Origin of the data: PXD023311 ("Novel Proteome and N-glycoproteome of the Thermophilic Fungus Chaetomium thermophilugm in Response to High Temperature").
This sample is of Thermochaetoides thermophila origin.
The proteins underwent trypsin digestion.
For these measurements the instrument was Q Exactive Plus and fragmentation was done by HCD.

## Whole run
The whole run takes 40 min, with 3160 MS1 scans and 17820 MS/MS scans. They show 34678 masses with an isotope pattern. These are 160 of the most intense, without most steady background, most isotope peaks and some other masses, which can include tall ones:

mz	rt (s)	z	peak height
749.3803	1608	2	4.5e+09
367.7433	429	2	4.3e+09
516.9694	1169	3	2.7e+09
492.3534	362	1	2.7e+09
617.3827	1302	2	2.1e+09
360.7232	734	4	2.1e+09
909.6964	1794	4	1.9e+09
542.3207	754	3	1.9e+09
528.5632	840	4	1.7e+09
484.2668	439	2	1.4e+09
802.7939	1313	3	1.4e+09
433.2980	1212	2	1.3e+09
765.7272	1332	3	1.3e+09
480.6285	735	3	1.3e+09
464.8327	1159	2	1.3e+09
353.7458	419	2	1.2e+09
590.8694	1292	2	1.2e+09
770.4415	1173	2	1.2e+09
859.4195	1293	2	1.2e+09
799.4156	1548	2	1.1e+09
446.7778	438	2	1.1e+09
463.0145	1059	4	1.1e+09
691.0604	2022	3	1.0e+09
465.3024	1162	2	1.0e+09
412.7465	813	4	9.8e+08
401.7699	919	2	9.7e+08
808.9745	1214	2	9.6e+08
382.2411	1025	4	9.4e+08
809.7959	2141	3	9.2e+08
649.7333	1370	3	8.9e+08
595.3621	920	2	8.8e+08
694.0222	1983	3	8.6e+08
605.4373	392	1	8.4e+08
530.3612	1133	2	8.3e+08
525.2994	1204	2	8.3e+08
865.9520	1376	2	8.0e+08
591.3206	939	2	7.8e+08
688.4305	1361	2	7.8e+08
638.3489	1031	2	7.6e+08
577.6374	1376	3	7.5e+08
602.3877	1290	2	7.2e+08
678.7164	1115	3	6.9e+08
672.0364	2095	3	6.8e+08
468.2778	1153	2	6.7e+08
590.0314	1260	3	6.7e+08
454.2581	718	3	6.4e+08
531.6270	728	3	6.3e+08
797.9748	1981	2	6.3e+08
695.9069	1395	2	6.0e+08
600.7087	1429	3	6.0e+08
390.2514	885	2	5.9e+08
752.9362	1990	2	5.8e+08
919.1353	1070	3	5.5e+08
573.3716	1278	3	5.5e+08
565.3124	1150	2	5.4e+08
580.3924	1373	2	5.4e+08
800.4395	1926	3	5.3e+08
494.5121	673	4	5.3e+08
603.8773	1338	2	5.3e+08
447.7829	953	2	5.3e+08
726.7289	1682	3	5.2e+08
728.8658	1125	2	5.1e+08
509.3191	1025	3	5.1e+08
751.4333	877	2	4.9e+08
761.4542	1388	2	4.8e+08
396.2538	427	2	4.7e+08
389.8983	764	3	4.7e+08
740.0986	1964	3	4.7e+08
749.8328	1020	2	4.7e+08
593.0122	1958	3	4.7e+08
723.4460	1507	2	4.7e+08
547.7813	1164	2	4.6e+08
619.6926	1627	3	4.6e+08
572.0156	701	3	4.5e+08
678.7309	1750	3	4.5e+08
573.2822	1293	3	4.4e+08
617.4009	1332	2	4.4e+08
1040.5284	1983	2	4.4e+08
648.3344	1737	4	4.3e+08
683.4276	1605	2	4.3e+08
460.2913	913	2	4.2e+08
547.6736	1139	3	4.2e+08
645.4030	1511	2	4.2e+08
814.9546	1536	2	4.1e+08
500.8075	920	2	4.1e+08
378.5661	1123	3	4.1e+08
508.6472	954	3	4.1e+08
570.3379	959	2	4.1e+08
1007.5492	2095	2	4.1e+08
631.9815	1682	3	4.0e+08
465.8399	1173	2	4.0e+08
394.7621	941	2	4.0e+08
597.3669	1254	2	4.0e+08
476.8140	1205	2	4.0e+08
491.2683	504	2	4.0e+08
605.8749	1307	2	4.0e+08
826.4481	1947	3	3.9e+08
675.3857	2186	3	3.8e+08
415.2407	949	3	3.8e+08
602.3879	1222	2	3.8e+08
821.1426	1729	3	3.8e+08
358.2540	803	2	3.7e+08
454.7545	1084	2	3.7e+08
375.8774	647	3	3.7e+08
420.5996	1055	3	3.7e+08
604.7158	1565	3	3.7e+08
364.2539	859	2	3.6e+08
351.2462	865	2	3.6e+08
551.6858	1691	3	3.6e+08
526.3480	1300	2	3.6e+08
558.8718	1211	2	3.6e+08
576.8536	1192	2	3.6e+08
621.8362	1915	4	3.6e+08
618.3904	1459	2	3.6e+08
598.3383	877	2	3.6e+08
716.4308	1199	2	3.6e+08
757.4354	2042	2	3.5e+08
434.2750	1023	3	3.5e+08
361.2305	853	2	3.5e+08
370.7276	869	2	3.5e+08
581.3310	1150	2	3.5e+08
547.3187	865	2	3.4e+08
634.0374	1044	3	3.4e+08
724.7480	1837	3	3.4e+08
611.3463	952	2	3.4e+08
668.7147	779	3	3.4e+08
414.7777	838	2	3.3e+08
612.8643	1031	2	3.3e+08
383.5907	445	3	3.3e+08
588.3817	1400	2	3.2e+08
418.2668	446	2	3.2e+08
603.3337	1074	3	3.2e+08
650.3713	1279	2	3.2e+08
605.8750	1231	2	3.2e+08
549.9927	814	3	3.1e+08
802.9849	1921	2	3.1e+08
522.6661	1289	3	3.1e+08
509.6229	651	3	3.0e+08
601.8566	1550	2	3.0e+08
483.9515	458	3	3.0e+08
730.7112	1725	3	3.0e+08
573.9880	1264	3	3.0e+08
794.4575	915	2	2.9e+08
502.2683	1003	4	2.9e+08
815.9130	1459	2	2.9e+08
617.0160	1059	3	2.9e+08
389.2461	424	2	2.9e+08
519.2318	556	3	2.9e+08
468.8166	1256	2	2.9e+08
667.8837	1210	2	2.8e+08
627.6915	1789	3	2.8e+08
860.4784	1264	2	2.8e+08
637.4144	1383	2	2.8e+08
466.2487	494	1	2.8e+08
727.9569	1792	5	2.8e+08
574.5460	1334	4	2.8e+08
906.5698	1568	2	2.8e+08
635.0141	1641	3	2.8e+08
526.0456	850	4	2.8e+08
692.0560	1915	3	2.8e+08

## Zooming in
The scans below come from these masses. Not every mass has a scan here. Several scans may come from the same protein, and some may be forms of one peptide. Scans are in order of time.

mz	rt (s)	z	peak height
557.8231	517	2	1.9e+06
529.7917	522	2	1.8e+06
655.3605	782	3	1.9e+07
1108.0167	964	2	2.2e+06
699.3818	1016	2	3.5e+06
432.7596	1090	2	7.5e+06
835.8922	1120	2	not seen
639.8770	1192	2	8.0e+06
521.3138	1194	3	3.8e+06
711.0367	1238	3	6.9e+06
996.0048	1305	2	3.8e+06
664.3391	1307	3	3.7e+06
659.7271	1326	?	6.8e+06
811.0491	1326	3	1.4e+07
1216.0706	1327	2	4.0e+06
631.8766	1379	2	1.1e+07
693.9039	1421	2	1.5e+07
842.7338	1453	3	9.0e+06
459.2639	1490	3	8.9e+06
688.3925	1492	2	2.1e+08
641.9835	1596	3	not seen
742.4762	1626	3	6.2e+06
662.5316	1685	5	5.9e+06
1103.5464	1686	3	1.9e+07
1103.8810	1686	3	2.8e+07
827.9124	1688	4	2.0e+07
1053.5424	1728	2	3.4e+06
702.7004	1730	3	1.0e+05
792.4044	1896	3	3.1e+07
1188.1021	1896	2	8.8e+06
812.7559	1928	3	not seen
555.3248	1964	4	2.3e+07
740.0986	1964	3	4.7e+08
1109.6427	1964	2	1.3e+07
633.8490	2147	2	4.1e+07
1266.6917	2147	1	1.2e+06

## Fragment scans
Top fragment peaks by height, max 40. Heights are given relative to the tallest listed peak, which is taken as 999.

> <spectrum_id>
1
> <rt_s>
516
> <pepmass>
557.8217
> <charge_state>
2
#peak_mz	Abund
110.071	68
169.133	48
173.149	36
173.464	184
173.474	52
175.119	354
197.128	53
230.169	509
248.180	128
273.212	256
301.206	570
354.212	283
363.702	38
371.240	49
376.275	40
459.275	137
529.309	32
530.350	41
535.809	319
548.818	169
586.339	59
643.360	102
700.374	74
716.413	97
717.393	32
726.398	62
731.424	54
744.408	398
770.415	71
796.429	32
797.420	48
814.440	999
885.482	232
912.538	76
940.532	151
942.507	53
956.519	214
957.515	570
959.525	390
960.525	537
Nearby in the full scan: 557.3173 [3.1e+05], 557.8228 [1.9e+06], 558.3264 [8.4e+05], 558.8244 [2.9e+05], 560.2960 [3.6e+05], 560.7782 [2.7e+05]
Peptide call: [+229.1629]-APSTGTPVR (0.99)
What each peak is:
internal PV-CO 169.13
y1 175.12
internal PV 197.13
whole tag 230.17
a1 273.21
b1 301.21
y3-NH3 354.21
y3 371.24
y5 529.31
precursor-H2O++ 548.82
b4 586.34
b5 643.36
a6 716.41
y7 717.39
b6-H2O 726.40
b6 744.41
y8-H2O 796.43
y8-NH3 797.42
y8 814.44
a8 912.54
b8 940.53

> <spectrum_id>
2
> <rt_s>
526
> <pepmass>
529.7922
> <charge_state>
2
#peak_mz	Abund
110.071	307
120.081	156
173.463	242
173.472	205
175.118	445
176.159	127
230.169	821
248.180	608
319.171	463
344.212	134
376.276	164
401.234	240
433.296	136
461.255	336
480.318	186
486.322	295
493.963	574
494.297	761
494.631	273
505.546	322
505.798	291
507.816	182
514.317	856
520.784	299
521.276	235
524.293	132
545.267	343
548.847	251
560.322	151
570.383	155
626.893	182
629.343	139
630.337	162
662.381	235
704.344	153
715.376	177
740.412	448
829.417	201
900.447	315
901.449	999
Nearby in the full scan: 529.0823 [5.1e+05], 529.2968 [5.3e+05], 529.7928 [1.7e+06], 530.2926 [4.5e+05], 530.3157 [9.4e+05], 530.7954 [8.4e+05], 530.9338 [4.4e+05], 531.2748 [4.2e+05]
Peptide call: [+229.1629]-NGIPEGSR (0.95)
What each peak is:
y1 175.12
whole tag 230.17
y3 319.17
b1 344.21
b2 401.23
a3 486.32
b3 514.32
precursor-H2O++ 520.78
precursor-NH3++ 521.28
y5 545.27
y7 715.38
b5 740.41

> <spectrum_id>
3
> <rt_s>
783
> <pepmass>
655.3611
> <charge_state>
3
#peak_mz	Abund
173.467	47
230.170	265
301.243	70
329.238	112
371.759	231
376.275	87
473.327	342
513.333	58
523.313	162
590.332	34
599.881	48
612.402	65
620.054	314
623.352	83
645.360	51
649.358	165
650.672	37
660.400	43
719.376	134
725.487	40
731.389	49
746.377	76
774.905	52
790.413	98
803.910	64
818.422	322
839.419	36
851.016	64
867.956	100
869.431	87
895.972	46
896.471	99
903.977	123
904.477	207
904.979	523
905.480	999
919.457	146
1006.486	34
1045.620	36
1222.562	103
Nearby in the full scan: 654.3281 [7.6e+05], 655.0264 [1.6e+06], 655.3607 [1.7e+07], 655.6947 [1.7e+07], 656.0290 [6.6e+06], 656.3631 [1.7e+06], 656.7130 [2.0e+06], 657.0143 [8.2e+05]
Peptide call: [+229.1629]-VSSSEAESSELRPK[+229.1629] (0.99)
What each peak is:
whole tag 230.17
a1 301.24
b1 329.24
y4++ 371.76
y1 376.28
y2 473.33
y7++ 523.31
b4 590.33
y3-NH3 612.40
y9++ 623.35
precursor-H2O+++ 649.36
b5 719.38
y4-NH3 725.49
y11++ 731.39
b12++ 746.38
y12++ 774.91
b6 790.41
y13++ 818.42
b7 919.46
b8 1006.49
y7 1045.62
b10 1222.56

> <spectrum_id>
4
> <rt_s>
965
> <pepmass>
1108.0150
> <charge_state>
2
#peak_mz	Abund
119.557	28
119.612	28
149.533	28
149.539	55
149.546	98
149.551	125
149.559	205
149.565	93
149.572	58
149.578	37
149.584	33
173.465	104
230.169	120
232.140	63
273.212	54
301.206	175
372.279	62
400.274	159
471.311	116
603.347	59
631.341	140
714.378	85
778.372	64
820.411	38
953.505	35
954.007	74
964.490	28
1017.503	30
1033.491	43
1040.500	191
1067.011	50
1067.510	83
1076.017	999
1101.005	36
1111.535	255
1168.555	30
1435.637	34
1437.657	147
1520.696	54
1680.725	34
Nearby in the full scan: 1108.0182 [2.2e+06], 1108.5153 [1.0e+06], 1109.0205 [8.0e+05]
Peptide call: [+229.1629]-AVAC[+57.0215]M[+15.9949]PNDAGYATSSIEGR (0.99)
What each peak is:
whole tag 230.17
y2 232.14
a1 273.21
b1 301.21
a2 372.28
b2 400.27
b3 471.31
a4 603.35
b4 631.34
b5-CH4SO 714.38
b5 778.37
y8 820.41
y10 1040.50
precursor-CH4SO++ 1076.02
y11 1111.54
b10-CH4SO 1168.56
y14 1437.66
y15-CH4SO 1520.70
y16-CH4SO 1680.73

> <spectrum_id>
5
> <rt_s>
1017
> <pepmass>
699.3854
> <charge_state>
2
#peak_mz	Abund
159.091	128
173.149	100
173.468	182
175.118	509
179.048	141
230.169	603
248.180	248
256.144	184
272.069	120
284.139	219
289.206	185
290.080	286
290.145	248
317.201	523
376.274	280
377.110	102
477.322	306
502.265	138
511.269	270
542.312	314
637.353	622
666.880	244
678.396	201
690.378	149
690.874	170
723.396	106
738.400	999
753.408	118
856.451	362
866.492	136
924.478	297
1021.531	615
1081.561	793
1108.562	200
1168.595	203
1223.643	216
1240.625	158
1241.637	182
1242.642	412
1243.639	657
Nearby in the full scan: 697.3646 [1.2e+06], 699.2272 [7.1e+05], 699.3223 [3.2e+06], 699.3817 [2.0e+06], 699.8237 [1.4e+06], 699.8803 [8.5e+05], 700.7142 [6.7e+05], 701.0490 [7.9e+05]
Peptide call: [+229.1629]-SPQPNLLEDR (0.90)
What each peak is:
y1 175.12
whole tag 230.17
a1 289.21
y2 290.15
b1 317.20
b3 542.31
precursor-H2O++ 690.38
precursor-NH3++ 690.87
b5 753.41
y7 856.45
b6 866.49
y9 1081.56
b9 1223.64

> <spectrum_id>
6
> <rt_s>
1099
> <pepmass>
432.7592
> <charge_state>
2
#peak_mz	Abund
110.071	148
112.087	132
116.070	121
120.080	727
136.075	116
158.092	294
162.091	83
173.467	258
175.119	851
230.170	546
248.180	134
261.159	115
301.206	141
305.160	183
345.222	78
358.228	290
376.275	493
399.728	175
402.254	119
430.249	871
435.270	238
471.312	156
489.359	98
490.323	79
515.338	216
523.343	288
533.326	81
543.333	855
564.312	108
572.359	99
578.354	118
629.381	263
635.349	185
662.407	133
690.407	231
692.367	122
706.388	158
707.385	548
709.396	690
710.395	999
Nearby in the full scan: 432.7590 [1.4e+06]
Peptide call: no peptide assigned

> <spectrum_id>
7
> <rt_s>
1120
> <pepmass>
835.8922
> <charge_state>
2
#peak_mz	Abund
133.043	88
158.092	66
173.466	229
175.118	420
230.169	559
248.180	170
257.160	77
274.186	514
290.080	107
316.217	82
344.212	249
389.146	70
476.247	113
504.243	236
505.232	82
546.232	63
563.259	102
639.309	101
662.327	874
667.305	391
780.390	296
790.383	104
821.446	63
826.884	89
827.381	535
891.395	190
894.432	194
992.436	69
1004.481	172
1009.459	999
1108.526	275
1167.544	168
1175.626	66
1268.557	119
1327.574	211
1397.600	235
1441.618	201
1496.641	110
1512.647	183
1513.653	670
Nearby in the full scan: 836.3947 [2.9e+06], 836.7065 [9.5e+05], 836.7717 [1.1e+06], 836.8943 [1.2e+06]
Peptide call: [+229.1629]-NC[+57.0215]YINDVC[+57.0215]EVR (0.99)
What each peak is:
Imm-C(cam) 133.04
y1-NH3 158.09
y1 175.12
whole tag 230.17
y2-NH3 257.16
y2 274.19
internal C[+57.0215]E 290.08
a1 316.22
b1 344.21
internal VC[+57.0215]E 389.15
a2 476.25
b2 504.24
y4-NH3 546.23
y4 563.26
a3 639.31
y5 662.33
b3 667.31
b4 780.39
precursor-H2O++ 826.88
precursor-NH3++ 827.38
y7 891.40
b5 894.43
b6-NH3 992.44
y8 1004.48
b6 1009.46
b7 1108.53
y9 1167.54
b8 1268.56
y10 1327.57
b9 1397.60

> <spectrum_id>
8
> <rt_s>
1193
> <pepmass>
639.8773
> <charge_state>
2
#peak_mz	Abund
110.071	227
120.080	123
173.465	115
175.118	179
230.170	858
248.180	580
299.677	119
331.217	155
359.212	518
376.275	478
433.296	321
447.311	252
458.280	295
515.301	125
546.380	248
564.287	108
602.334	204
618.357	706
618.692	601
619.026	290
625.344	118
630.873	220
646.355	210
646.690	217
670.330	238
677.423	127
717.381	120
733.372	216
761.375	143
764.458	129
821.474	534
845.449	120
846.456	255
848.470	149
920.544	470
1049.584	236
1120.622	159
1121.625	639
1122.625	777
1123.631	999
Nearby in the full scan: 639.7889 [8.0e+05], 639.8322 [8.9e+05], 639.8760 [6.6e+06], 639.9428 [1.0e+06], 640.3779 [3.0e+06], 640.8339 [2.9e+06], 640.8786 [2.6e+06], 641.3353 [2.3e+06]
Peptide call: [+229.1629]-EVGSMLGK[+229.1629] (0.99)
What each peak is:
whole tag 230.17
a1 331.22
b1 359.21
y1 376.28
y2 433.30
b2 458.28
b3 515.30
y3 546.38
b4 602.33
precursor-H2O++ 630.87
y4 677.42
b5 733.37
y5 764.46
y6 821.47
b6 846.46
y7 920.54

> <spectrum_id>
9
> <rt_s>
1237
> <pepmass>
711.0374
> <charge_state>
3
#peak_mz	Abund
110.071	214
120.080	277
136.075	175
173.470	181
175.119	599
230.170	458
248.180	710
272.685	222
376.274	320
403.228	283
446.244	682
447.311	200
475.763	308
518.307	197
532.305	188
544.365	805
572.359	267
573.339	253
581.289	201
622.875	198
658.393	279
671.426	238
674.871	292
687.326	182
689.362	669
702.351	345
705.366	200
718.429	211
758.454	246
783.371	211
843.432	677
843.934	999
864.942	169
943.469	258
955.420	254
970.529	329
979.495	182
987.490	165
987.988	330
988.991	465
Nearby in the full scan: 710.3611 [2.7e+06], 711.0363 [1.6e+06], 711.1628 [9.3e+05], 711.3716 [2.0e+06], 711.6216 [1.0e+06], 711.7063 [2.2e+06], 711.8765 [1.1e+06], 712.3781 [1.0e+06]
Peptide call: [+229.1629]-TDPEAFRDPN[+0.9840]SLAIGAAR (0.65)
What each peak is:
Imm-F 120.08
y1 175.12
whole tag 230.17
b2 446.24
b8++ 581.29
b10++ 687.33
precursor-NH3+++ 705.37
y8 758.45
y16++ 843.43
y16++ M+1 843.93
b16++ 943.47
y10 970.53

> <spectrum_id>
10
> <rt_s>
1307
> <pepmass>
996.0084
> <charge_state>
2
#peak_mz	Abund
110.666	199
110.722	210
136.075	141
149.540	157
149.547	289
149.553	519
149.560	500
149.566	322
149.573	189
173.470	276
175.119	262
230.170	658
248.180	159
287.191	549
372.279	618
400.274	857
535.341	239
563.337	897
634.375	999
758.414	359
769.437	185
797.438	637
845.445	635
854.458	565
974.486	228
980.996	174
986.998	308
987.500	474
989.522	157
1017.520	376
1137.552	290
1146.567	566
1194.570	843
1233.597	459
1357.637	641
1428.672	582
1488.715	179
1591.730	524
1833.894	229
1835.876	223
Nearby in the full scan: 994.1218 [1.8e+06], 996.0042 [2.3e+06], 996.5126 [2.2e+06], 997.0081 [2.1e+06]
Peptide call: [+229.1629]-GIYAYGYESPSAIQSR (0.99)
What each peak is:
Imm-Y 136.08
y1 175.12
whole tag 230.17
b1 287.19
a2 372.28
b2 400.27
a3 535.34
b3 563.34
b4 634.38
y7 758.41
a5 769.44
b5 797.44
y8 845.45
b6 854.46
y9 974.49
precursor-H2O++ 987.00
precursor-NH3++ 987.50
a7 989.52
b7 1017.52
y10 1137.55
b8 1146.57
y11 1194.57
b9 1233.60
y12 1357.64
y13 1428.67
b12 1488.72
y14 1591.73

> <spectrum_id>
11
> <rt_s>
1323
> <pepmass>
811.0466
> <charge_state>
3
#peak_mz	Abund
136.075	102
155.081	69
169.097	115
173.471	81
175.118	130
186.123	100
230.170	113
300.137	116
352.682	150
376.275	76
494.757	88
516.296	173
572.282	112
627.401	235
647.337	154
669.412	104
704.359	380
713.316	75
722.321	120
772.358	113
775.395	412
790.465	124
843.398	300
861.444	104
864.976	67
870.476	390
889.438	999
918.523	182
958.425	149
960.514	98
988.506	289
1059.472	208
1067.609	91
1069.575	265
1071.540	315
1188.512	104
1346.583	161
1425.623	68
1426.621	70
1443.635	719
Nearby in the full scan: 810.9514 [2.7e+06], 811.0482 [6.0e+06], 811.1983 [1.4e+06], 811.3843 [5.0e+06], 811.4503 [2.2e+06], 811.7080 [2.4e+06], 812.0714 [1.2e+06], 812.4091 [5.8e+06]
Peptide call: [+229.1629]-AAGSMGANVPGTETDAAESFYR (0.99)
What each peak is:
Imm-Y 136.08
internal PG 155.08
y1 175.12
whole tag 230.17
b4 516.30
y4 572.28
b5 647.34
b6 704.36
y13-H2O++ 713.32
y13++ 722.32
y6 772.36
b7 775.40
y7 843.40
a8 861.44
b8 889.44
y8 958.43
a9 960.51
b9 988.51
y9 1059.47
y10 1188.51
y12 1346.58
y13-H2O 1425.62
y13-NH3 1426.62
y13 1443.64

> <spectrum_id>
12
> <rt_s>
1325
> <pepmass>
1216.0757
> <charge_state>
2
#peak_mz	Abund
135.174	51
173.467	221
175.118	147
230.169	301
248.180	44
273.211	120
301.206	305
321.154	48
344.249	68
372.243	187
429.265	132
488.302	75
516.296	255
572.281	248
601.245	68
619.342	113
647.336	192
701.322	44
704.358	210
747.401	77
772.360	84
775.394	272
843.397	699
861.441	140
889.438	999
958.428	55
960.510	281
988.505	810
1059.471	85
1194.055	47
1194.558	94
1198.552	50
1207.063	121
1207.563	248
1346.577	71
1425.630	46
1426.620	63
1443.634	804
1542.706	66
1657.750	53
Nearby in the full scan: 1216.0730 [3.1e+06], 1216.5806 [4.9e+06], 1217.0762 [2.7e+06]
Same neutral mass as scan 11, at another charge and at about the same time. Shared peaks include scan 11's y1, y4, y6, y7, y8, y9, y12 and y13.
Peptide call: [+229.1629]-AAGSMGANVPGTETDAAESFYR (0.99)
What each peak is:
y1 175.12
whole tag 230.17
a1 273.21
b1 301.21
y2-NH3 321.15
a2 344.25
b2 372.24
b3 429.27
a4 488.30
b4 516.30
y4 572.28
internal PGTETD 601.25
a5 619.34
b5 647.34
y5 701.32
b6 704.36
a7 747.40
y6 772.36
b7 775.39
y7 843.40
a8 861.44
b8 889.44
y8 958.43
a9 960.51
b9 988.51
y9 1059.47
precursor-H2O++ 1207.06
precursor-NH3++ 1207.56
y12 1346.58
y13-H2O 1425.63
y13-NH3 1426.62
y13 1443.63
y14 1542.71

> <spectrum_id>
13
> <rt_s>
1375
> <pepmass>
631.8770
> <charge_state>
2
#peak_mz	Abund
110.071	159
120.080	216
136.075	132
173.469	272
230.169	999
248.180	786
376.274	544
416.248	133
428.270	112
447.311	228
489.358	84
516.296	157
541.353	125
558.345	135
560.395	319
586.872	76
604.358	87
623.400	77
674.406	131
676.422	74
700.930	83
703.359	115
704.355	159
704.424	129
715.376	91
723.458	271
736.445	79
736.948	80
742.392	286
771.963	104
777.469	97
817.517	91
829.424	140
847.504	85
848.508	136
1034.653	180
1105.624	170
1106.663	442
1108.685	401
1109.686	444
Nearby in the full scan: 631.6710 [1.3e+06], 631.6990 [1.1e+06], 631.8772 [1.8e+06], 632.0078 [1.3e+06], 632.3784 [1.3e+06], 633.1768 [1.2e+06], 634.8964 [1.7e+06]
Peptide call: [+229.1629]-WATDLAK[+229.1629] (0.95)
What each peak is:
whole tag 230.17
y1 376.27
b1 416.25
y2 447.31
y3 560.40
b4 703.36
y6 847.50

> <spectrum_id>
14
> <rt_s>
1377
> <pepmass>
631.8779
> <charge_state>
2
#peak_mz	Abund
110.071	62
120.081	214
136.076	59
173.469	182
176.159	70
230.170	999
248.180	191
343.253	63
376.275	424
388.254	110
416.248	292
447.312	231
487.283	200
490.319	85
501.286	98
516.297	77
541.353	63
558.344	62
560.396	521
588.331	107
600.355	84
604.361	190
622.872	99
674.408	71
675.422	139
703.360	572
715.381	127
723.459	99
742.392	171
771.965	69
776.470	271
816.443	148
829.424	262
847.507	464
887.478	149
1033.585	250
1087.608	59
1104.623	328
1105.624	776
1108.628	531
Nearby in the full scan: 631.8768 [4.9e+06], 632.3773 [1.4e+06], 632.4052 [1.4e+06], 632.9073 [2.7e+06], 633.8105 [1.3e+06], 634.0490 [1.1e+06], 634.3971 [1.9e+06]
The same precursor as scan 13 and at about the same time. Recurring here: scan 13's b1, b4, y1, y2, y3 and y6.
Peptide call: [+229.1629]-WATDLAK[+229.1629] (0.99)
What each peak is:
whole tag 230.17
y1 376.28
a1 388.25
b1 416.25
y2 447.31
b2 487.28
y3 560.40
b3 588.33
precursor-H2O++ 622.87
y4 675.42
b4 703.36
y5 776.47
b5 816.44
y6 847.51
b6 887.48

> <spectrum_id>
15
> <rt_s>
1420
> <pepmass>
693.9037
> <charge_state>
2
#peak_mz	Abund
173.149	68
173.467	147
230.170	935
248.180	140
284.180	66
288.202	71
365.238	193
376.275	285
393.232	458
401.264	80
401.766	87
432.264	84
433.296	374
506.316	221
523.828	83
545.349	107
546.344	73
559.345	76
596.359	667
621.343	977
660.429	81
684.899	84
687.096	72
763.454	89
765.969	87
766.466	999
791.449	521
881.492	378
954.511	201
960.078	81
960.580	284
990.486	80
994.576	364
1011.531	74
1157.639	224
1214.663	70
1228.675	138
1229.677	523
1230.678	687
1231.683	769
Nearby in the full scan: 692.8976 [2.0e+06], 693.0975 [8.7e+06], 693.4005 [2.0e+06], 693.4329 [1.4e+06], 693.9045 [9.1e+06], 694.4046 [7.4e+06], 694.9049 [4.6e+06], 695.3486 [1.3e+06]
Peptide call: [+229.1629]-YLDAVYGK[+229.1629] (0.99)
What each peak is:
whole tag 230.17
a1 365.24
y1 376.28
b1 393.23
y2 433.30
b2 506.32
y3 596.36
b3 621.34
precursor-H2O++ 684.90
a5 763.45
y5 766.47
b5 791.45
y6 881.49
b6 954.51
y7 994.58
b7 1011.53

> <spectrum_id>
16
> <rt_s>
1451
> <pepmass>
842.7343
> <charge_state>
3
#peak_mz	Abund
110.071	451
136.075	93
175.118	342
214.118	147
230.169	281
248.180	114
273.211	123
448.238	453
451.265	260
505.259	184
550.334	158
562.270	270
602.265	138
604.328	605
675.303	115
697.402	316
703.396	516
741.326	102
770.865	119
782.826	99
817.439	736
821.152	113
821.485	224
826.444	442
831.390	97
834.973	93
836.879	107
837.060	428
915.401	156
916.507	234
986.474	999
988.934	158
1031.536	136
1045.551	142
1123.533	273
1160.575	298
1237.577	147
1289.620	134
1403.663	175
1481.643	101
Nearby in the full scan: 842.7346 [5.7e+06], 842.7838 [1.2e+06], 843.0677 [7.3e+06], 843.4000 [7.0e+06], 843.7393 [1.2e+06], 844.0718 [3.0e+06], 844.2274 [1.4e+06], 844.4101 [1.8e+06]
Peptide call: [+229.1629]-W[+31.9898]GVVNVEDENHC[+57.0215]EFVYLR (0.90)
What each peak is:
Imm-H 110.07
Imm-Y 136.08
y1 175.12
internal VN 214.12
whole tag 230.17
b1 448.24
y3 451.27
b2 505.26
y4 550.33
y8++ 562.27
b3 604.33
y10-NH3++ 675.30
y5 697.40
b4 703.40
y11++ 741.33
b11++ 770.87
b5 817.44
y6 826.44
precursor-NH3+++ 837.06
b13++ 915.40
b6 916.51
y7 986.47
b14++ 988.93
b7 1045.55
y8 1123.53
b8 1160.58
y9 1237.58
b9 1289.62
b10 1403.66
y11 1481.64

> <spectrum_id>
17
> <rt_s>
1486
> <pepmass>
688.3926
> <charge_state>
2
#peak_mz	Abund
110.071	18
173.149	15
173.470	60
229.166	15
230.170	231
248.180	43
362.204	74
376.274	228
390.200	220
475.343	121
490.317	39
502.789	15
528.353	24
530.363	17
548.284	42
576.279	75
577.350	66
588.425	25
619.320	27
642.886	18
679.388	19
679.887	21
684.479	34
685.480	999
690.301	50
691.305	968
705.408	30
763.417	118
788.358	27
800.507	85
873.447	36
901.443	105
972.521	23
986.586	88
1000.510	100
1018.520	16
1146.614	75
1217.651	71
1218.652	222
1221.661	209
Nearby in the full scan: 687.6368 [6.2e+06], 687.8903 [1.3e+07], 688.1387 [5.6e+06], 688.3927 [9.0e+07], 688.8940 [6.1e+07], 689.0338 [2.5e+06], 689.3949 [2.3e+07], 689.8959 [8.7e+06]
Peptide call: [+229.1629]-C[+57.0215]WDPIVK[+229.1629] (0.99)
What each peak is:
whole tag 230.17
a1 362.20
y1 376.27
b1 390.20
y2 475.34
a2 548.28
b2 576.28
y3 588.43
precursor-H2O++ 679.39
precursor-H2O++ M+1 679.89
y4 685.48
b3 691.31
b4 788.36
y5 800.51
a5 873.45
b5 901.44
a6 972.52
y6 986.59
b6 1000.51

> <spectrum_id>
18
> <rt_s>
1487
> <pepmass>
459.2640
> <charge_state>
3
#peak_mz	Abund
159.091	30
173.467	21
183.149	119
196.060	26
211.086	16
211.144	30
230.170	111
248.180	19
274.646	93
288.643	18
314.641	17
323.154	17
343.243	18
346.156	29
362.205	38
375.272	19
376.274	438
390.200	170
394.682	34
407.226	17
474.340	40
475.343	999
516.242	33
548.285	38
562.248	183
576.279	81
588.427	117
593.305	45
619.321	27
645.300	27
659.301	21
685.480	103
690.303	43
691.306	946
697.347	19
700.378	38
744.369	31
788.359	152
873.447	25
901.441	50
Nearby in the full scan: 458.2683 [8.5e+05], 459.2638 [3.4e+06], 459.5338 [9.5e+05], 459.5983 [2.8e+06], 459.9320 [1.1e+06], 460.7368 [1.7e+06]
Same neutral mass as scan 17, in a different charge state and at about the same time. The peaks in common include scan 17's b2, b3, b4, b5, y1, y2, y3 and y4.
Peptide call: [+229.1629]-C[+57.0215]WDPIVK[+229.1629] (0.99)
What each peak is:
Imm-W 159.09
internal PI-CO 183.15
internal PI 211.14
whole tag 230.17
y4++ 343.24
a1 362.21
y1 376.27
b1 390.20
y2 475.34
a2 548.29
b2 576.28
y3 588.43
y4 685.48
b3 691.31
b4 788.36
a5 873.45
b5 901.44

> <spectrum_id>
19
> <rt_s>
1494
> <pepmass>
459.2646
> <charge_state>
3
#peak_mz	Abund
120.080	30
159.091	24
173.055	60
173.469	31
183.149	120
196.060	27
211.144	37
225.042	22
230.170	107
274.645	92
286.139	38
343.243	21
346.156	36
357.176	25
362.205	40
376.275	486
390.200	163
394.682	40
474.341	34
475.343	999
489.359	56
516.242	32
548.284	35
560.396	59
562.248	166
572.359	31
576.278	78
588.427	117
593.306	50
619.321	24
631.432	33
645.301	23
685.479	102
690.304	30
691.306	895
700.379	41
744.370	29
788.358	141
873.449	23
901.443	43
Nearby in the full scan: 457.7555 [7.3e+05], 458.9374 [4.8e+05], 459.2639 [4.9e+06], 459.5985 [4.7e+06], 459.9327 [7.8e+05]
The same neutral mass as scan 17, in a different charge state and at about the same time. Recurring here: that scan's b2, b3, b4, b5, y1, y2, y3 and y4.
Peptide call: [+229.1629]-C[+57.0215]WDPIVK[+229.1629] (0.99)
What each peak is:
Imm-W 159.09
internal PI-CO 183.15
internal PI 211.14
whole tag 230.17
y4++ 343.24
a1 362.21
y1 376.28
b1 390.20
y2 475.34
a2 548.28
b2 576.28
y3 588.43
y4 685.48
b3 691.31
b4 788.36
a5 873.45
b5 901.44

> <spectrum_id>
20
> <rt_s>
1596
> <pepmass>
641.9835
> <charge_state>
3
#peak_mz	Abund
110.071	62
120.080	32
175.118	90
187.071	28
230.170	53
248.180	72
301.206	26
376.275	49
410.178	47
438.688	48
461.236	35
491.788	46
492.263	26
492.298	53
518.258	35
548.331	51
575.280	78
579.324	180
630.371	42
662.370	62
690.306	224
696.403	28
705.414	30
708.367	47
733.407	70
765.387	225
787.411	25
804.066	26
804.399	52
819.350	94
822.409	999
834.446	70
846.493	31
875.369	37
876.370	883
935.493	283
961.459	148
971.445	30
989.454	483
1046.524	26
Peptide call: [+229.1629]-AC[+57.0215]GGDEGLLGGESGFLR (0.99)
What each peak is:
Imm-F 120.08
y1 175.12
internal EG 187.07
whole tag 230.17
b1 301.21
b2 461.24
b3 518.26
b4 575.28
y5 579.32
b5 690.31
y6 708.37
y7 765.39
y8-H2O 804.40
b6 819.35
y8 822.41
b7 876.37
y9 935.49
a8 961.46
b8-H2O 971.45
b8 989.45

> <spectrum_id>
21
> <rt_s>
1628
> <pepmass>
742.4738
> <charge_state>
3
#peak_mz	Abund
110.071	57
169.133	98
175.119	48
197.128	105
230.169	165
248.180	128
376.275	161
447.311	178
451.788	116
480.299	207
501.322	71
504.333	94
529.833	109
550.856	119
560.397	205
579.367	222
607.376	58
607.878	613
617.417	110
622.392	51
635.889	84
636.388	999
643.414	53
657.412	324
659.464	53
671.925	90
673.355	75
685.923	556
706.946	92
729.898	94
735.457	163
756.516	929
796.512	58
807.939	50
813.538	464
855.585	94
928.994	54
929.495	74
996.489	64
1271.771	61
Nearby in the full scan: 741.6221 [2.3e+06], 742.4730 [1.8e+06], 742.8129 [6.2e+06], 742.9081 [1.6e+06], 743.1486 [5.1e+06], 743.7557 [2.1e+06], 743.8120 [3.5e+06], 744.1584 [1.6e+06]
Peptide call: [+229.1629]-K[+229.1629]LSD[+57.0215]VVNVVPVIAK[+229.1629] (0.70)
What each peak is:
internal VP-CO 169.13
internal VP 197.13
whole tag 230.17
y1 376.28
y2 447.31
b4++ 480.30
b5++ 529.83
y3 560.40
b6++ 579.37
b7++ 636.39
y4 659.46
b8++ 685.92
b9++ 735.46
y5 756.52
y6 855.59
b7 1271.77

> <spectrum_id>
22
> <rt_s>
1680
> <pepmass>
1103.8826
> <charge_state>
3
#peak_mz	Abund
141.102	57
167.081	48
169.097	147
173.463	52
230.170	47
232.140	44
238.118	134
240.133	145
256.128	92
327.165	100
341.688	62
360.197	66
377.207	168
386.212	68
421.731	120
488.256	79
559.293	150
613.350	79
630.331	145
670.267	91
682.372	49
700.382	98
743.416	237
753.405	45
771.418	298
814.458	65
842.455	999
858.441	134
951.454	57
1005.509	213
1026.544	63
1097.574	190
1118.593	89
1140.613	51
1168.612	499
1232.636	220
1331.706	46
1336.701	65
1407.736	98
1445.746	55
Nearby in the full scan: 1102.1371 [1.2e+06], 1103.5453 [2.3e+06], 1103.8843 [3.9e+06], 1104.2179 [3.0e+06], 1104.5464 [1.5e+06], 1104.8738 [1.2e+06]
Peptide call: [+229.1629]-SPAGASAAPSAAPAAPEDDNVNLFDLAAQQGR isolated at M+1 (0.99)
What each peak is:
internal PA-CO 141.10
internal PA 169.10
whole tag 230.17
y2 232.14
internal APS-H2O 238.12
internal AAP 240.13
internal APS 256.13
internal SAAP 327.17
y3 360.20
y4 488.26
y5 559.29
b5 613.35
y6 630.33
internal PEDDNV 670.27
b6-H2O 682.37
b6 700.38
y7 743.42
b7-H2O 753.41
b7 771.42
a8 814.46
b8 842.46
y8 858.44
y17++ 951.45
y9 1005.51
b10 1026.54
b11 1097.57
y10 1118.59
a12 1140.61
b12 1168.61
y11 1232.64
y12 1331.71
b14 1336.70
b15 1407.74
y13 1445.75

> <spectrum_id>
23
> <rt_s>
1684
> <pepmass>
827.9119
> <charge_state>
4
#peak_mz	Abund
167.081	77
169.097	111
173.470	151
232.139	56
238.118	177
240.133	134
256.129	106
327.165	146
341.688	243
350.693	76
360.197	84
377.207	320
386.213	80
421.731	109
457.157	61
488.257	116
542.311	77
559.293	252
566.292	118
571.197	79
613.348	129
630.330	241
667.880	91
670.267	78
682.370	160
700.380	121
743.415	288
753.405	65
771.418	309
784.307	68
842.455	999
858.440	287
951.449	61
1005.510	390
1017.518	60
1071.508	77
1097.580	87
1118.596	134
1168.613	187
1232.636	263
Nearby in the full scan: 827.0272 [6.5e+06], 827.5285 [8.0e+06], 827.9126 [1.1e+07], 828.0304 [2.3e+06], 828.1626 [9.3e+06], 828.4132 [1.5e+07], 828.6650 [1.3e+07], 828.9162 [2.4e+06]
Peptide call: [+229.1629]-SPAGASAAPSAAPAAPEDDNVNLFDLAAQQGR (0.99)
What each peak is:
internal PA 169.10
y2 232.14
internal APS-H2O 238.12
internal AAP 240.13
internal APS 256.13
internal SAAP 327.17
y3 360.20
internal PEDD 457.16
y4 488.26
b4 542.31
y5 559.29
internal PEDDN 571.20
b5 613.35
y6 630.33
internal PEDDNV 670.27
b6-H2O 682.37
b6 700.38
y7 743.42
b7-H2O 753.41
b7 771.42
b8 842.46
y8 858.44
y17++ 951.45
y9 1005.51
b11 1097.58
y10 1118.60
b12 1168.61
y11 1232.64

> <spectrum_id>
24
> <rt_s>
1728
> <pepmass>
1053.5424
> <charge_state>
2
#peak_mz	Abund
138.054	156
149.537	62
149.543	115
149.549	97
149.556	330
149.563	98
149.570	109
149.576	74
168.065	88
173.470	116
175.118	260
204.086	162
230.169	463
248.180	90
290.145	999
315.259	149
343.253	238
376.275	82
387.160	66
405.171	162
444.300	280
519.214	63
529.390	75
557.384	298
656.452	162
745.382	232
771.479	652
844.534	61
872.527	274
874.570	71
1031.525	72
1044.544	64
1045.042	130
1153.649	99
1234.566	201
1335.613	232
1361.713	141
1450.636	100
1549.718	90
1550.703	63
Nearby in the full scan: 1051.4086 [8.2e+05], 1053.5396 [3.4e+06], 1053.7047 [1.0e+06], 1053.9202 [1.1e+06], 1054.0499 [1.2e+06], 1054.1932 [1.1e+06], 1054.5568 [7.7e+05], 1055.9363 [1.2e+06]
Peptide call: [+229.1629]-LTIVDTPGYGDLINN[+0.9840]DR (0.98)
What each peak is:
y1 175.12
whole tag 230.17
y2 290.15
a1 315.26
b1 343.25
y3-H2O 387.16
y3 405.17
b2 444.30
y4 519.21
a3 529.39
b3 557.38
b4 656.45
y6 745.38
b5 771.48
a6 844.53
b6 872.53
precursor-H2O++ 1044.54
precursor-NH3++ 1045.04
y11 1234.57
y12 1335.61
b11 1361.71
y13 1450.64
y14 1549.72

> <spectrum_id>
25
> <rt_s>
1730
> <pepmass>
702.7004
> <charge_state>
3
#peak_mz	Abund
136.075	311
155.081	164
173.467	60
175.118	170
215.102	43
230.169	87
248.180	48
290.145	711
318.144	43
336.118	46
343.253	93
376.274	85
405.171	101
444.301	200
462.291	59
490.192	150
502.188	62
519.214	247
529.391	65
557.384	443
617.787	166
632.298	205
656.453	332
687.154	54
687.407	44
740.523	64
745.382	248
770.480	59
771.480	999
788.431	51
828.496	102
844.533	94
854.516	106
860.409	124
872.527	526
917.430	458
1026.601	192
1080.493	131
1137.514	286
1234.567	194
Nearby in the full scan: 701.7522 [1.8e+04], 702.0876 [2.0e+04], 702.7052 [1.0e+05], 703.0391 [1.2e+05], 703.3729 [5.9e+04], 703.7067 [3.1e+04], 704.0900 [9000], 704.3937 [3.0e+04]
The same neutral mass as scan 24, in a different charge state and at about the same time. The peaks in common include scan 24's b5, b6, y1, y2, y3, y4, y6 and y11.
Peptide call: [+229.1629]-LTIVDTPGYGDLINN[+0.9840]DR (0.99)
What each peak is:
Imm-Y 136.08
internal PG 155.08
y1 175.12
internal VD 215.10
whole tag 230.17
y2 290.15
internal PGY 318.14
internal YGD 336.12
b1 343.25
y3 405.17
b2 444.30
internal PGYGD 490.19
y4-NH3 502.19
y4 519.21
a3 529.39
b3 557.38
y11++ 617.79
y5 632.30
b4 656.45
y6 745.38
b5 771.48
a6 844.53
b6-H2O 854.52
y7 860.41
b6 872.53
y8 917.43
b8 1026.60
y9 1080.49
y10 1137.51
y11 1234.57

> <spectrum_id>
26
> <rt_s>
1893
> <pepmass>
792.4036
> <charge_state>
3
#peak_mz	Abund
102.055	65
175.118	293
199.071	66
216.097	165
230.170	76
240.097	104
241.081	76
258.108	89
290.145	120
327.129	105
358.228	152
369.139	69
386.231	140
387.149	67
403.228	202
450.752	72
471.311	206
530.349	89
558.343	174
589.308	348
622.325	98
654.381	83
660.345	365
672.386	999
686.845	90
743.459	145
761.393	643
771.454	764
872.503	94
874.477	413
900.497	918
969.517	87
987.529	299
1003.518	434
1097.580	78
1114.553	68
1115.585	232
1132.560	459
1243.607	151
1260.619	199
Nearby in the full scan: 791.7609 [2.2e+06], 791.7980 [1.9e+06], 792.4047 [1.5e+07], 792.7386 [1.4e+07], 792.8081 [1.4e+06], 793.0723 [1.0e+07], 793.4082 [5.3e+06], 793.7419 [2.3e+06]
Peptide call: [+229.1629]-QLSNVESQQEELTAWLDR (0.99)
What each peak is:
Imm-E 102.06
y1 175.12
internal SQ 216.10
whole tag 230.17
internal QE-H2O 240.10
internal QE 258.11
y2 290.15
b1 358.23
internal QEE-H2O 369.14
internal QEE 387.15
y3 403.23
b2 471.31
a3 530.35
b3 558.34
y4 589.31
b4-H2O 654.38
y5 660.35
b4 672.39
a5 743.46
y6 761.39
b5 771.45
a6 872.50
y7 874.48
b6 900.50
b7-H2O 969.52
b7 987.53
y8 1003.52
b8-H2O 1097.58
y9-H2O 1114.55
b8 1115.59
y9 1132.56
y10 1260.62

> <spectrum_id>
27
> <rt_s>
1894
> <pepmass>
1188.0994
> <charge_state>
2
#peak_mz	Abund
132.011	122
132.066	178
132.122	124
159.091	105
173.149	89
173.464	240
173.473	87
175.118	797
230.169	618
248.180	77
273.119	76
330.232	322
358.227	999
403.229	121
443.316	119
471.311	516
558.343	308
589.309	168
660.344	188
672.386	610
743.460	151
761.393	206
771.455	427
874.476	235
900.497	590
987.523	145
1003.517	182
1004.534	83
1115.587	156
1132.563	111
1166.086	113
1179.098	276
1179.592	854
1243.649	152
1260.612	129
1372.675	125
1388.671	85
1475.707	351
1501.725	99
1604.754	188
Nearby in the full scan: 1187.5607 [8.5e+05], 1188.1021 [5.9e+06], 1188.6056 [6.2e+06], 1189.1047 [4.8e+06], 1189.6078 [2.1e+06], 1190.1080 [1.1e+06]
Same neutral mass as scan 26, in a different charge state and at about the same time. Recurring here: scan 26's y3, y4, y5, y6, y7, y8, y9 and y10.
Peptide call: [+229.1629]-QLSNVESQQEELTAWLDR (0.99)
What each peak is:
Imm-W 159.09
y1 175.12
whole tag 230.17
y2-NH3 273.12
a1 330.23
b1 358.23
y3 403.23
a2 443.32
b2 471.31
b3 558.34
y4 589.31
y5 660.34
b4 672.39
a5 743.46
y6 761.39
b5 771.46
y7 874.48
b6 900.50
b7 987.52
y8 1003.52
b8 1115.59
y9 1132.56
precursor-H2O++ 1179.10
precursor-NH3++ 1179.59
b9 1243.65
y10 1260.61
b10 1372.68
y11 1388.67
y12 1475.71
b11 1501.73
y13 1604.75

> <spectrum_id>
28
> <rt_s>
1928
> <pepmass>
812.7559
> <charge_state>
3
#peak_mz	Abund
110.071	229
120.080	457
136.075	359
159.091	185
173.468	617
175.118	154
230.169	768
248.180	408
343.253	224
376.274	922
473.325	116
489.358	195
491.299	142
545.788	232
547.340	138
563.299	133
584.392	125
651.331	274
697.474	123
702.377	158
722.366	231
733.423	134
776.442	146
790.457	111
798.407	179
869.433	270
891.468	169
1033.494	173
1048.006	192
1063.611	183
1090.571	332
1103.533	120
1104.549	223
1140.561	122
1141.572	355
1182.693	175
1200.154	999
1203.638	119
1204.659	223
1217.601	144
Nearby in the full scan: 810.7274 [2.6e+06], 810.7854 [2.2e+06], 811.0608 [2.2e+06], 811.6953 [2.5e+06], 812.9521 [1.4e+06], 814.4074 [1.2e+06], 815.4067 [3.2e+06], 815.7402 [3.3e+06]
Peptide call: [+229.1629]-LGFTQDQAIQAYFAC[+57.0215]DK[+229.1629] isolated at M+2 (0.99)
What each peak is:
Imm-F 120.08
Imm-Y 136.08
whole tag 230.17
b1 343.25
y1 376.27
y2 491.30
b3 547.34
y3 651.33
y4 722.37
b5 776.44
y5 869.43
b6 891.47
b8 1090.57
y7 1103.53
b9 1203.64

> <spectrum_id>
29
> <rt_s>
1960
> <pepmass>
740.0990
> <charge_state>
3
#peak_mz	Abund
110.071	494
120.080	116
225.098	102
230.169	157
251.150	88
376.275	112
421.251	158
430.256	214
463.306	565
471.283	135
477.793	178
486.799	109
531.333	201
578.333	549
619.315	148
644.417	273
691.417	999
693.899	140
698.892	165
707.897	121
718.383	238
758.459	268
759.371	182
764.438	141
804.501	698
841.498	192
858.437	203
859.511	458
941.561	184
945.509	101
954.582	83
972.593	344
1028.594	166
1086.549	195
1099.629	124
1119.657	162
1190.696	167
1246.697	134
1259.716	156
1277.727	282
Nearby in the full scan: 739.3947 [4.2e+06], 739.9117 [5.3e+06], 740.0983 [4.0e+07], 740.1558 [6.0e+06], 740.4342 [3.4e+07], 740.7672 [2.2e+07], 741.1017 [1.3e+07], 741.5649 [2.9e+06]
Peptide call: [+229.1629]-STLINTIFASHLIDSK[+229.1629] (0.99)
What each peak is:
Imm-H 110.07
Imm-F 120.08
internal SH 225.10
whole tag 230.17
internal HL 251.15
y1 376.28
y2 463.31
y6++ 471.28
b3 531.33
y3 578.33
b4 644.42
y4 691.42
b11-H2O++ 698.89
b11++ 707.90
b5 758.46
b12++ 764.44
y5 804.50
b6-H2O 841.50
b6 859.51
y6 941.56
b7-H2O 954.58
b7 972.59
y7 1028.59
y8 1099.63
b8 1119.66
b9 1190.70
y9 1246.70
b10-H2O 1259.72
b10 1277.73

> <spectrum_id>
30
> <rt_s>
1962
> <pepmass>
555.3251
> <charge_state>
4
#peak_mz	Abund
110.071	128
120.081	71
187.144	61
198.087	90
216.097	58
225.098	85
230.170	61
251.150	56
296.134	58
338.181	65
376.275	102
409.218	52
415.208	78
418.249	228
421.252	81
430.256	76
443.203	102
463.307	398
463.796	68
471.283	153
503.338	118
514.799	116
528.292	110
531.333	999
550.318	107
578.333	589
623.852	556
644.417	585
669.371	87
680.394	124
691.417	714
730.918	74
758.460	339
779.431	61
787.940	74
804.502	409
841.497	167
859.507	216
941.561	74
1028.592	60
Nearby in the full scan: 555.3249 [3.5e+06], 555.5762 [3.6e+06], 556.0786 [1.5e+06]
The same neutral mass as scan 29, at another charge and at about the same time. Recurring here: that scan's y1, y2, y3, y4, y5, y6, y6++ and y7.
Peptide call: [+229.1629]-STLINTIFASHLIDSK[+229.1629] (0.99)
What each peak is:
Imm-H 110.07
Imm-F 120.08
internal NT-H2O 198.09
internal NT 216.10
internal SH 225.10
whole tag 230.17
internal HL 251.15
internal ASH 296.13
internal SHL 338.18
y1 376.28
internal ASHL 409.22
b2 418.25
internal FASH 443.20
y2 463.31
y6++ 471.28
a3 503.34
y7++ 514.80
b3 531.33
y8++ 550.32
y3 578.33
y9++ 623.85
b4 644.42
y10++ 680.39
y4 691.42
y11++ 730.92
b5 758.46
y12-NH3++ 779.43
y12++ 787.94
y5 804.50
b6-H2O 841.50
b6 859.51
y6 941.56
y7 1028.59

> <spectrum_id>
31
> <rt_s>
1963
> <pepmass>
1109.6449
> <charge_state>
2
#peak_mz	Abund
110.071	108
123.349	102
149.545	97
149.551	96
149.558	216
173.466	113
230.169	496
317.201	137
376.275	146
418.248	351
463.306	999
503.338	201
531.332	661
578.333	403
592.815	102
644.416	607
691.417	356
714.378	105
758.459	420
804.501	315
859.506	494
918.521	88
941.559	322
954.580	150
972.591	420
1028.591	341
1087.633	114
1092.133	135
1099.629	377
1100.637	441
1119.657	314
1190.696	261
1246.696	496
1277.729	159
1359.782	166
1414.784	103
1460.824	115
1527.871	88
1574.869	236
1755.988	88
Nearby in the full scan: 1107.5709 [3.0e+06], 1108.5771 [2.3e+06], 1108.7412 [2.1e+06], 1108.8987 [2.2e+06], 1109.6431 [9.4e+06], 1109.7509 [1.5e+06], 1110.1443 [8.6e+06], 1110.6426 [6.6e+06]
Same neutral mass as scan 29, in a different charge state and at about the same time. Recurring here: that scan's y2, y3, y4, y5, y6, y7, y8 and y9.
Peptide call: [+229.1629]-STLINTIFASHLIDSK[+229.1629] (0.99)
What each peak is:
Imm-H 110.07
whole tag 230.17
b1 317.20
y1 376.28
b2 418.25
y2 463.31
a3 503.34
b3 531.33
y3 578.33
b4 644.42
y4 691.42
b5 758.46
y5 804.50
b6 859.51
y6 941.56
b7-H2O 954.58
b7 972.59
y7 1028.59
y8 1099.63
precursor-H2O++ 1100.64
b8 1119.66
b9 1190.70
y9 1246.70
b10 1277.73
y10 1359.78
b11 1414.78
y11 1460.82
b12 1527.87
y12 1574.87
b14 1755.99

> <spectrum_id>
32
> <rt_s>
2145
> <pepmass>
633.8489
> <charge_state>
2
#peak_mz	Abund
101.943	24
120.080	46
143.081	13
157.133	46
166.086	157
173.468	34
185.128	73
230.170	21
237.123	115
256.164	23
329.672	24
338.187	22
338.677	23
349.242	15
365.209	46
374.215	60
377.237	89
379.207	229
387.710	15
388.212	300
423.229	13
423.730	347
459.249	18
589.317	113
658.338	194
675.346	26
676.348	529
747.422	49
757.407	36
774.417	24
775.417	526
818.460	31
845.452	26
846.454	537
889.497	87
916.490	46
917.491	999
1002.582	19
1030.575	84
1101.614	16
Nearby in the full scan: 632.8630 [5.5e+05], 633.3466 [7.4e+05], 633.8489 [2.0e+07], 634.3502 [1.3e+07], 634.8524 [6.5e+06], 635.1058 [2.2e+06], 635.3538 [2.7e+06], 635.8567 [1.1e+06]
Peptide call: [+229.1629]-FPDSVAALAF (0.99)
What each peak is:
Imm-F 120.08
internal AA 143.08
internal AL-CO 157.13
y1 166.09
internal AL 185.13
whole tag 230.17
y2 237.12
internal AAL 256.16
a1 349.24
b1 377.24
b3 589.32
b4-H2O 658.34
b4 676.35
a5 747.42
b5-H2O 757.41
b5 775.42
a6 818.46
b6 846.45
a7 889.50
b7 917.49
a8 1002.58
b8 1030.58
b9 1101.61

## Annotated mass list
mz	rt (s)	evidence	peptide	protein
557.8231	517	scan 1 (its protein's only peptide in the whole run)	[+229.1629]-APSTGTPVR	Arginase (G0SB67) (rests on one peptide)
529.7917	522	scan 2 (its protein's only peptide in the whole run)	[+229.1629]-NGIPEGSR	Putative voltage-gated protein (G0SEH4) (rests on one peptide)
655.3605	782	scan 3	[+229.1629]-VSSSEAESSELRPK[+229.1629]	Fe2OG dioxygenase domain-containing protein (G0S9U3)
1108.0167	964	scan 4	[+229.1629]-AVAC[+57.0215]M[+15.9949]PNDAGYATSSIEGR	Uncharacterized protein (G0S6D7)
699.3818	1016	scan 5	[+229.1629]-SPQPNLLEDR	Fe2OG dioxygenase domain-containing protein (G0S9U3)
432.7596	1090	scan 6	unlabelled	-
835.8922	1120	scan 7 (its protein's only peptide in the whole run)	[+229.1629]-NC[+57.0215]YINDVC[+57.0215]EVR	Acetyltransferase-like protein (G0S9A3) (rests on one peptide)
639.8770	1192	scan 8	[+229.1629]-EVGSMLGK[+229.1629]	Fe2OG dioxygenase domain-containing protein (G0S9U3)
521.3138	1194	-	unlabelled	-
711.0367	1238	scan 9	[+229.1629]-TDPEAFRDPN[+0.9840]SLAIGAAR (uncertain)	UV excision repair protein RAD23 (G0S673), if the peptide is right
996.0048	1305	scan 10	[+229.1629]-GIYAYGYESPSAIQSR	RNA helicase (G0S768)
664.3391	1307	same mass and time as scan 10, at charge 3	[+229.1629]-GIYAYGYESPSAIQSR	RNA helicase (G0S768)
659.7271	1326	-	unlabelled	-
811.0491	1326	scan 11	[+229.1629]-AAGSMGANVPGTETDAAESFYR	NSP1
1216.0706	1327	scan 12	[+229.1629]-AAGSMGANVPGTETDAAESFYR	NSP1
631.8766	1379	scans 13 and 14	[+229.1629]-WATDLAK[+229.1629]	NSP1
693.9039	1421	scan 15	[+229.1629]-YLDAVYGK[+229.1629]	Fe2OG dioxygenase domain-containing protein (G0S9U3)
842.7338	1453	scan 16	[+229.1629]-W[+31.9898]GVVNVEDENHC[+57.0215]EFVYLR	Putative GTP binding protein (G0RZ49)
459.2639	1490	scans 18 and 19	[+229.1629]-C[+57.0215]WDPIVK[+229.1629]	Putative GTP binding protein (G0RZ49)
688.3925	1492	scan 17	[+229.1629]-C[+57.0215]WDPIVK[+229.1629]	Putative GTP binding protein (G0RZ49)
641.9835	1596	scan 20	[+229.1629]-AC[+57.0215]GGDEGLLGGESGFLR	Fe2OG dioxygenase domain-containing protein (G0S9U3)
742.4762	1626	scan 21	[+229.1629]-K[+229.1629]LSD[+57.0215]VVNVVPVIAK[+229.1629] (uncertain)	Putative GTP binding protein (G0RZ49), if the peptide is right
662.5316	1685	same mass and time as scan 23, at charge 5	[+229.1629]-SPAGASAAPSAAPAAPEDDNVNLFDLAAQQGR	UV excision repair protein RAD23 (G0S673)
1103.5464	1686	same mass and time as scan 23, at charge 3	[+229.1629]-SPAGASAAPSAAPAAPEDDNVNLFDLAAQQGR	UV excision repair protein RAD23 (G0S673)
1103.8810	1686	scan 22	[+229.1629]-SPAGASAAPSAAPAAPEDDNVNLFDLAAQQGR isolated at M+1	UV excision repair protein RAD23 (G0S673)
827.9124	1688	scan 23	[+229.1629]-SPAGASAAPSAAPAAPEDDNVNLFDLAAQQGR	UV excision repair protein RAD23 (G0S673)
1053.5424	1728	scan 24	[+229.1629]-LTIVDTPGYGDLINN[+0.9840]DR	Putative GTP binding protein (G0RZ49)
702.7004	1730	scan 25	[+229.1629]-LTIVDTPGYGDLINN[+0.9840]DR	Putative GTP binding protein (G0RZ49)
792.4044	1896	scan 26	[+229.1629]-QLSNVESQQEELTAWLDR	NSP1
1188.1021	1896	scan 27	[+229.1629]-QLSNVESQQEELTAWLDR	NSP1
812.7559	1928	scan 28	[+229.1629]-LGFTQDQAIQAYFAC[+57.0215]DK[+229.1629] isolated at M+2	UV excision repair protein RAD23 (G0S673)
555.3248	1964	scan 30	[+229.1629]-STLINTIFASHLIDSK[+229.1629]	Putative GTP binding protein (G0RZ49)
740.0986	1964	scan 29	[+229.1629]-STLINTIFASHLIDSK[+229.1629]	Putative GTP binding protein (G0RZ49)
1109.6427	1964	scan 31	[+229.1629]-STLINTIFASHLIDSK[+229.1629]	Putative GTP binding protein (G0RZ49)
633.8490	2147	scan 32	[+229.1629]-FPDSVAALAF	Uncharacterized protein (G0S6D7)
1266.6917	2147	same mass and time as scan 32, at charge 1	[+229.1629]-FPDSVAALAF	Uncharacterized protein (G0S6D7)

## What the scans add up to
- Scans 3, 5, 8, 15 and 20: 5 peptides of Fe2OG dioxygenase domain-containing protein (CTHT_0047190, G0S9U3, Chaetomium thermophilum). These scans cover residues 293-306, 352-361, 919-926, 957-964 and 1024-1040 of its 1061 residues.
- Scans 4 and 32: 2 peptides of Uncharacterized protein (CTHT_0034550, G0S6D7, Chaetomium thermophilum). These scans cover residues 200-218 and 295-304 of its 350 residues.
- Scans 11, 12, 13, 14, 26 and 27: 3 peptides of Nucleoporin NSP1 (NSP1, G0SBQ3, Chaetomium thermophilum). These scans cover residues 474-480, 526-543 and 650-671 of its 678 residues.
- Scans 16, 17, 18, 19, 24, 25, 29, 30 and 31: 4 peptides of Putative GTP binding protein (CTHT_0001700, G0RZ49, Chaetomium thermophilum). These scans cover residues 48-63, 94-117 and 256-273 of its 343 residues. Scan 21 may belong here too.
- Scans 22, 23 and 28: 2 peptides of UV excision repair protein RAD23 (CTHT_0025730, G0S673, Chaetomium thermophilum). These scans cover residues 200-231 and 338-354 of its 376 residues. Scan 9 may belong here too.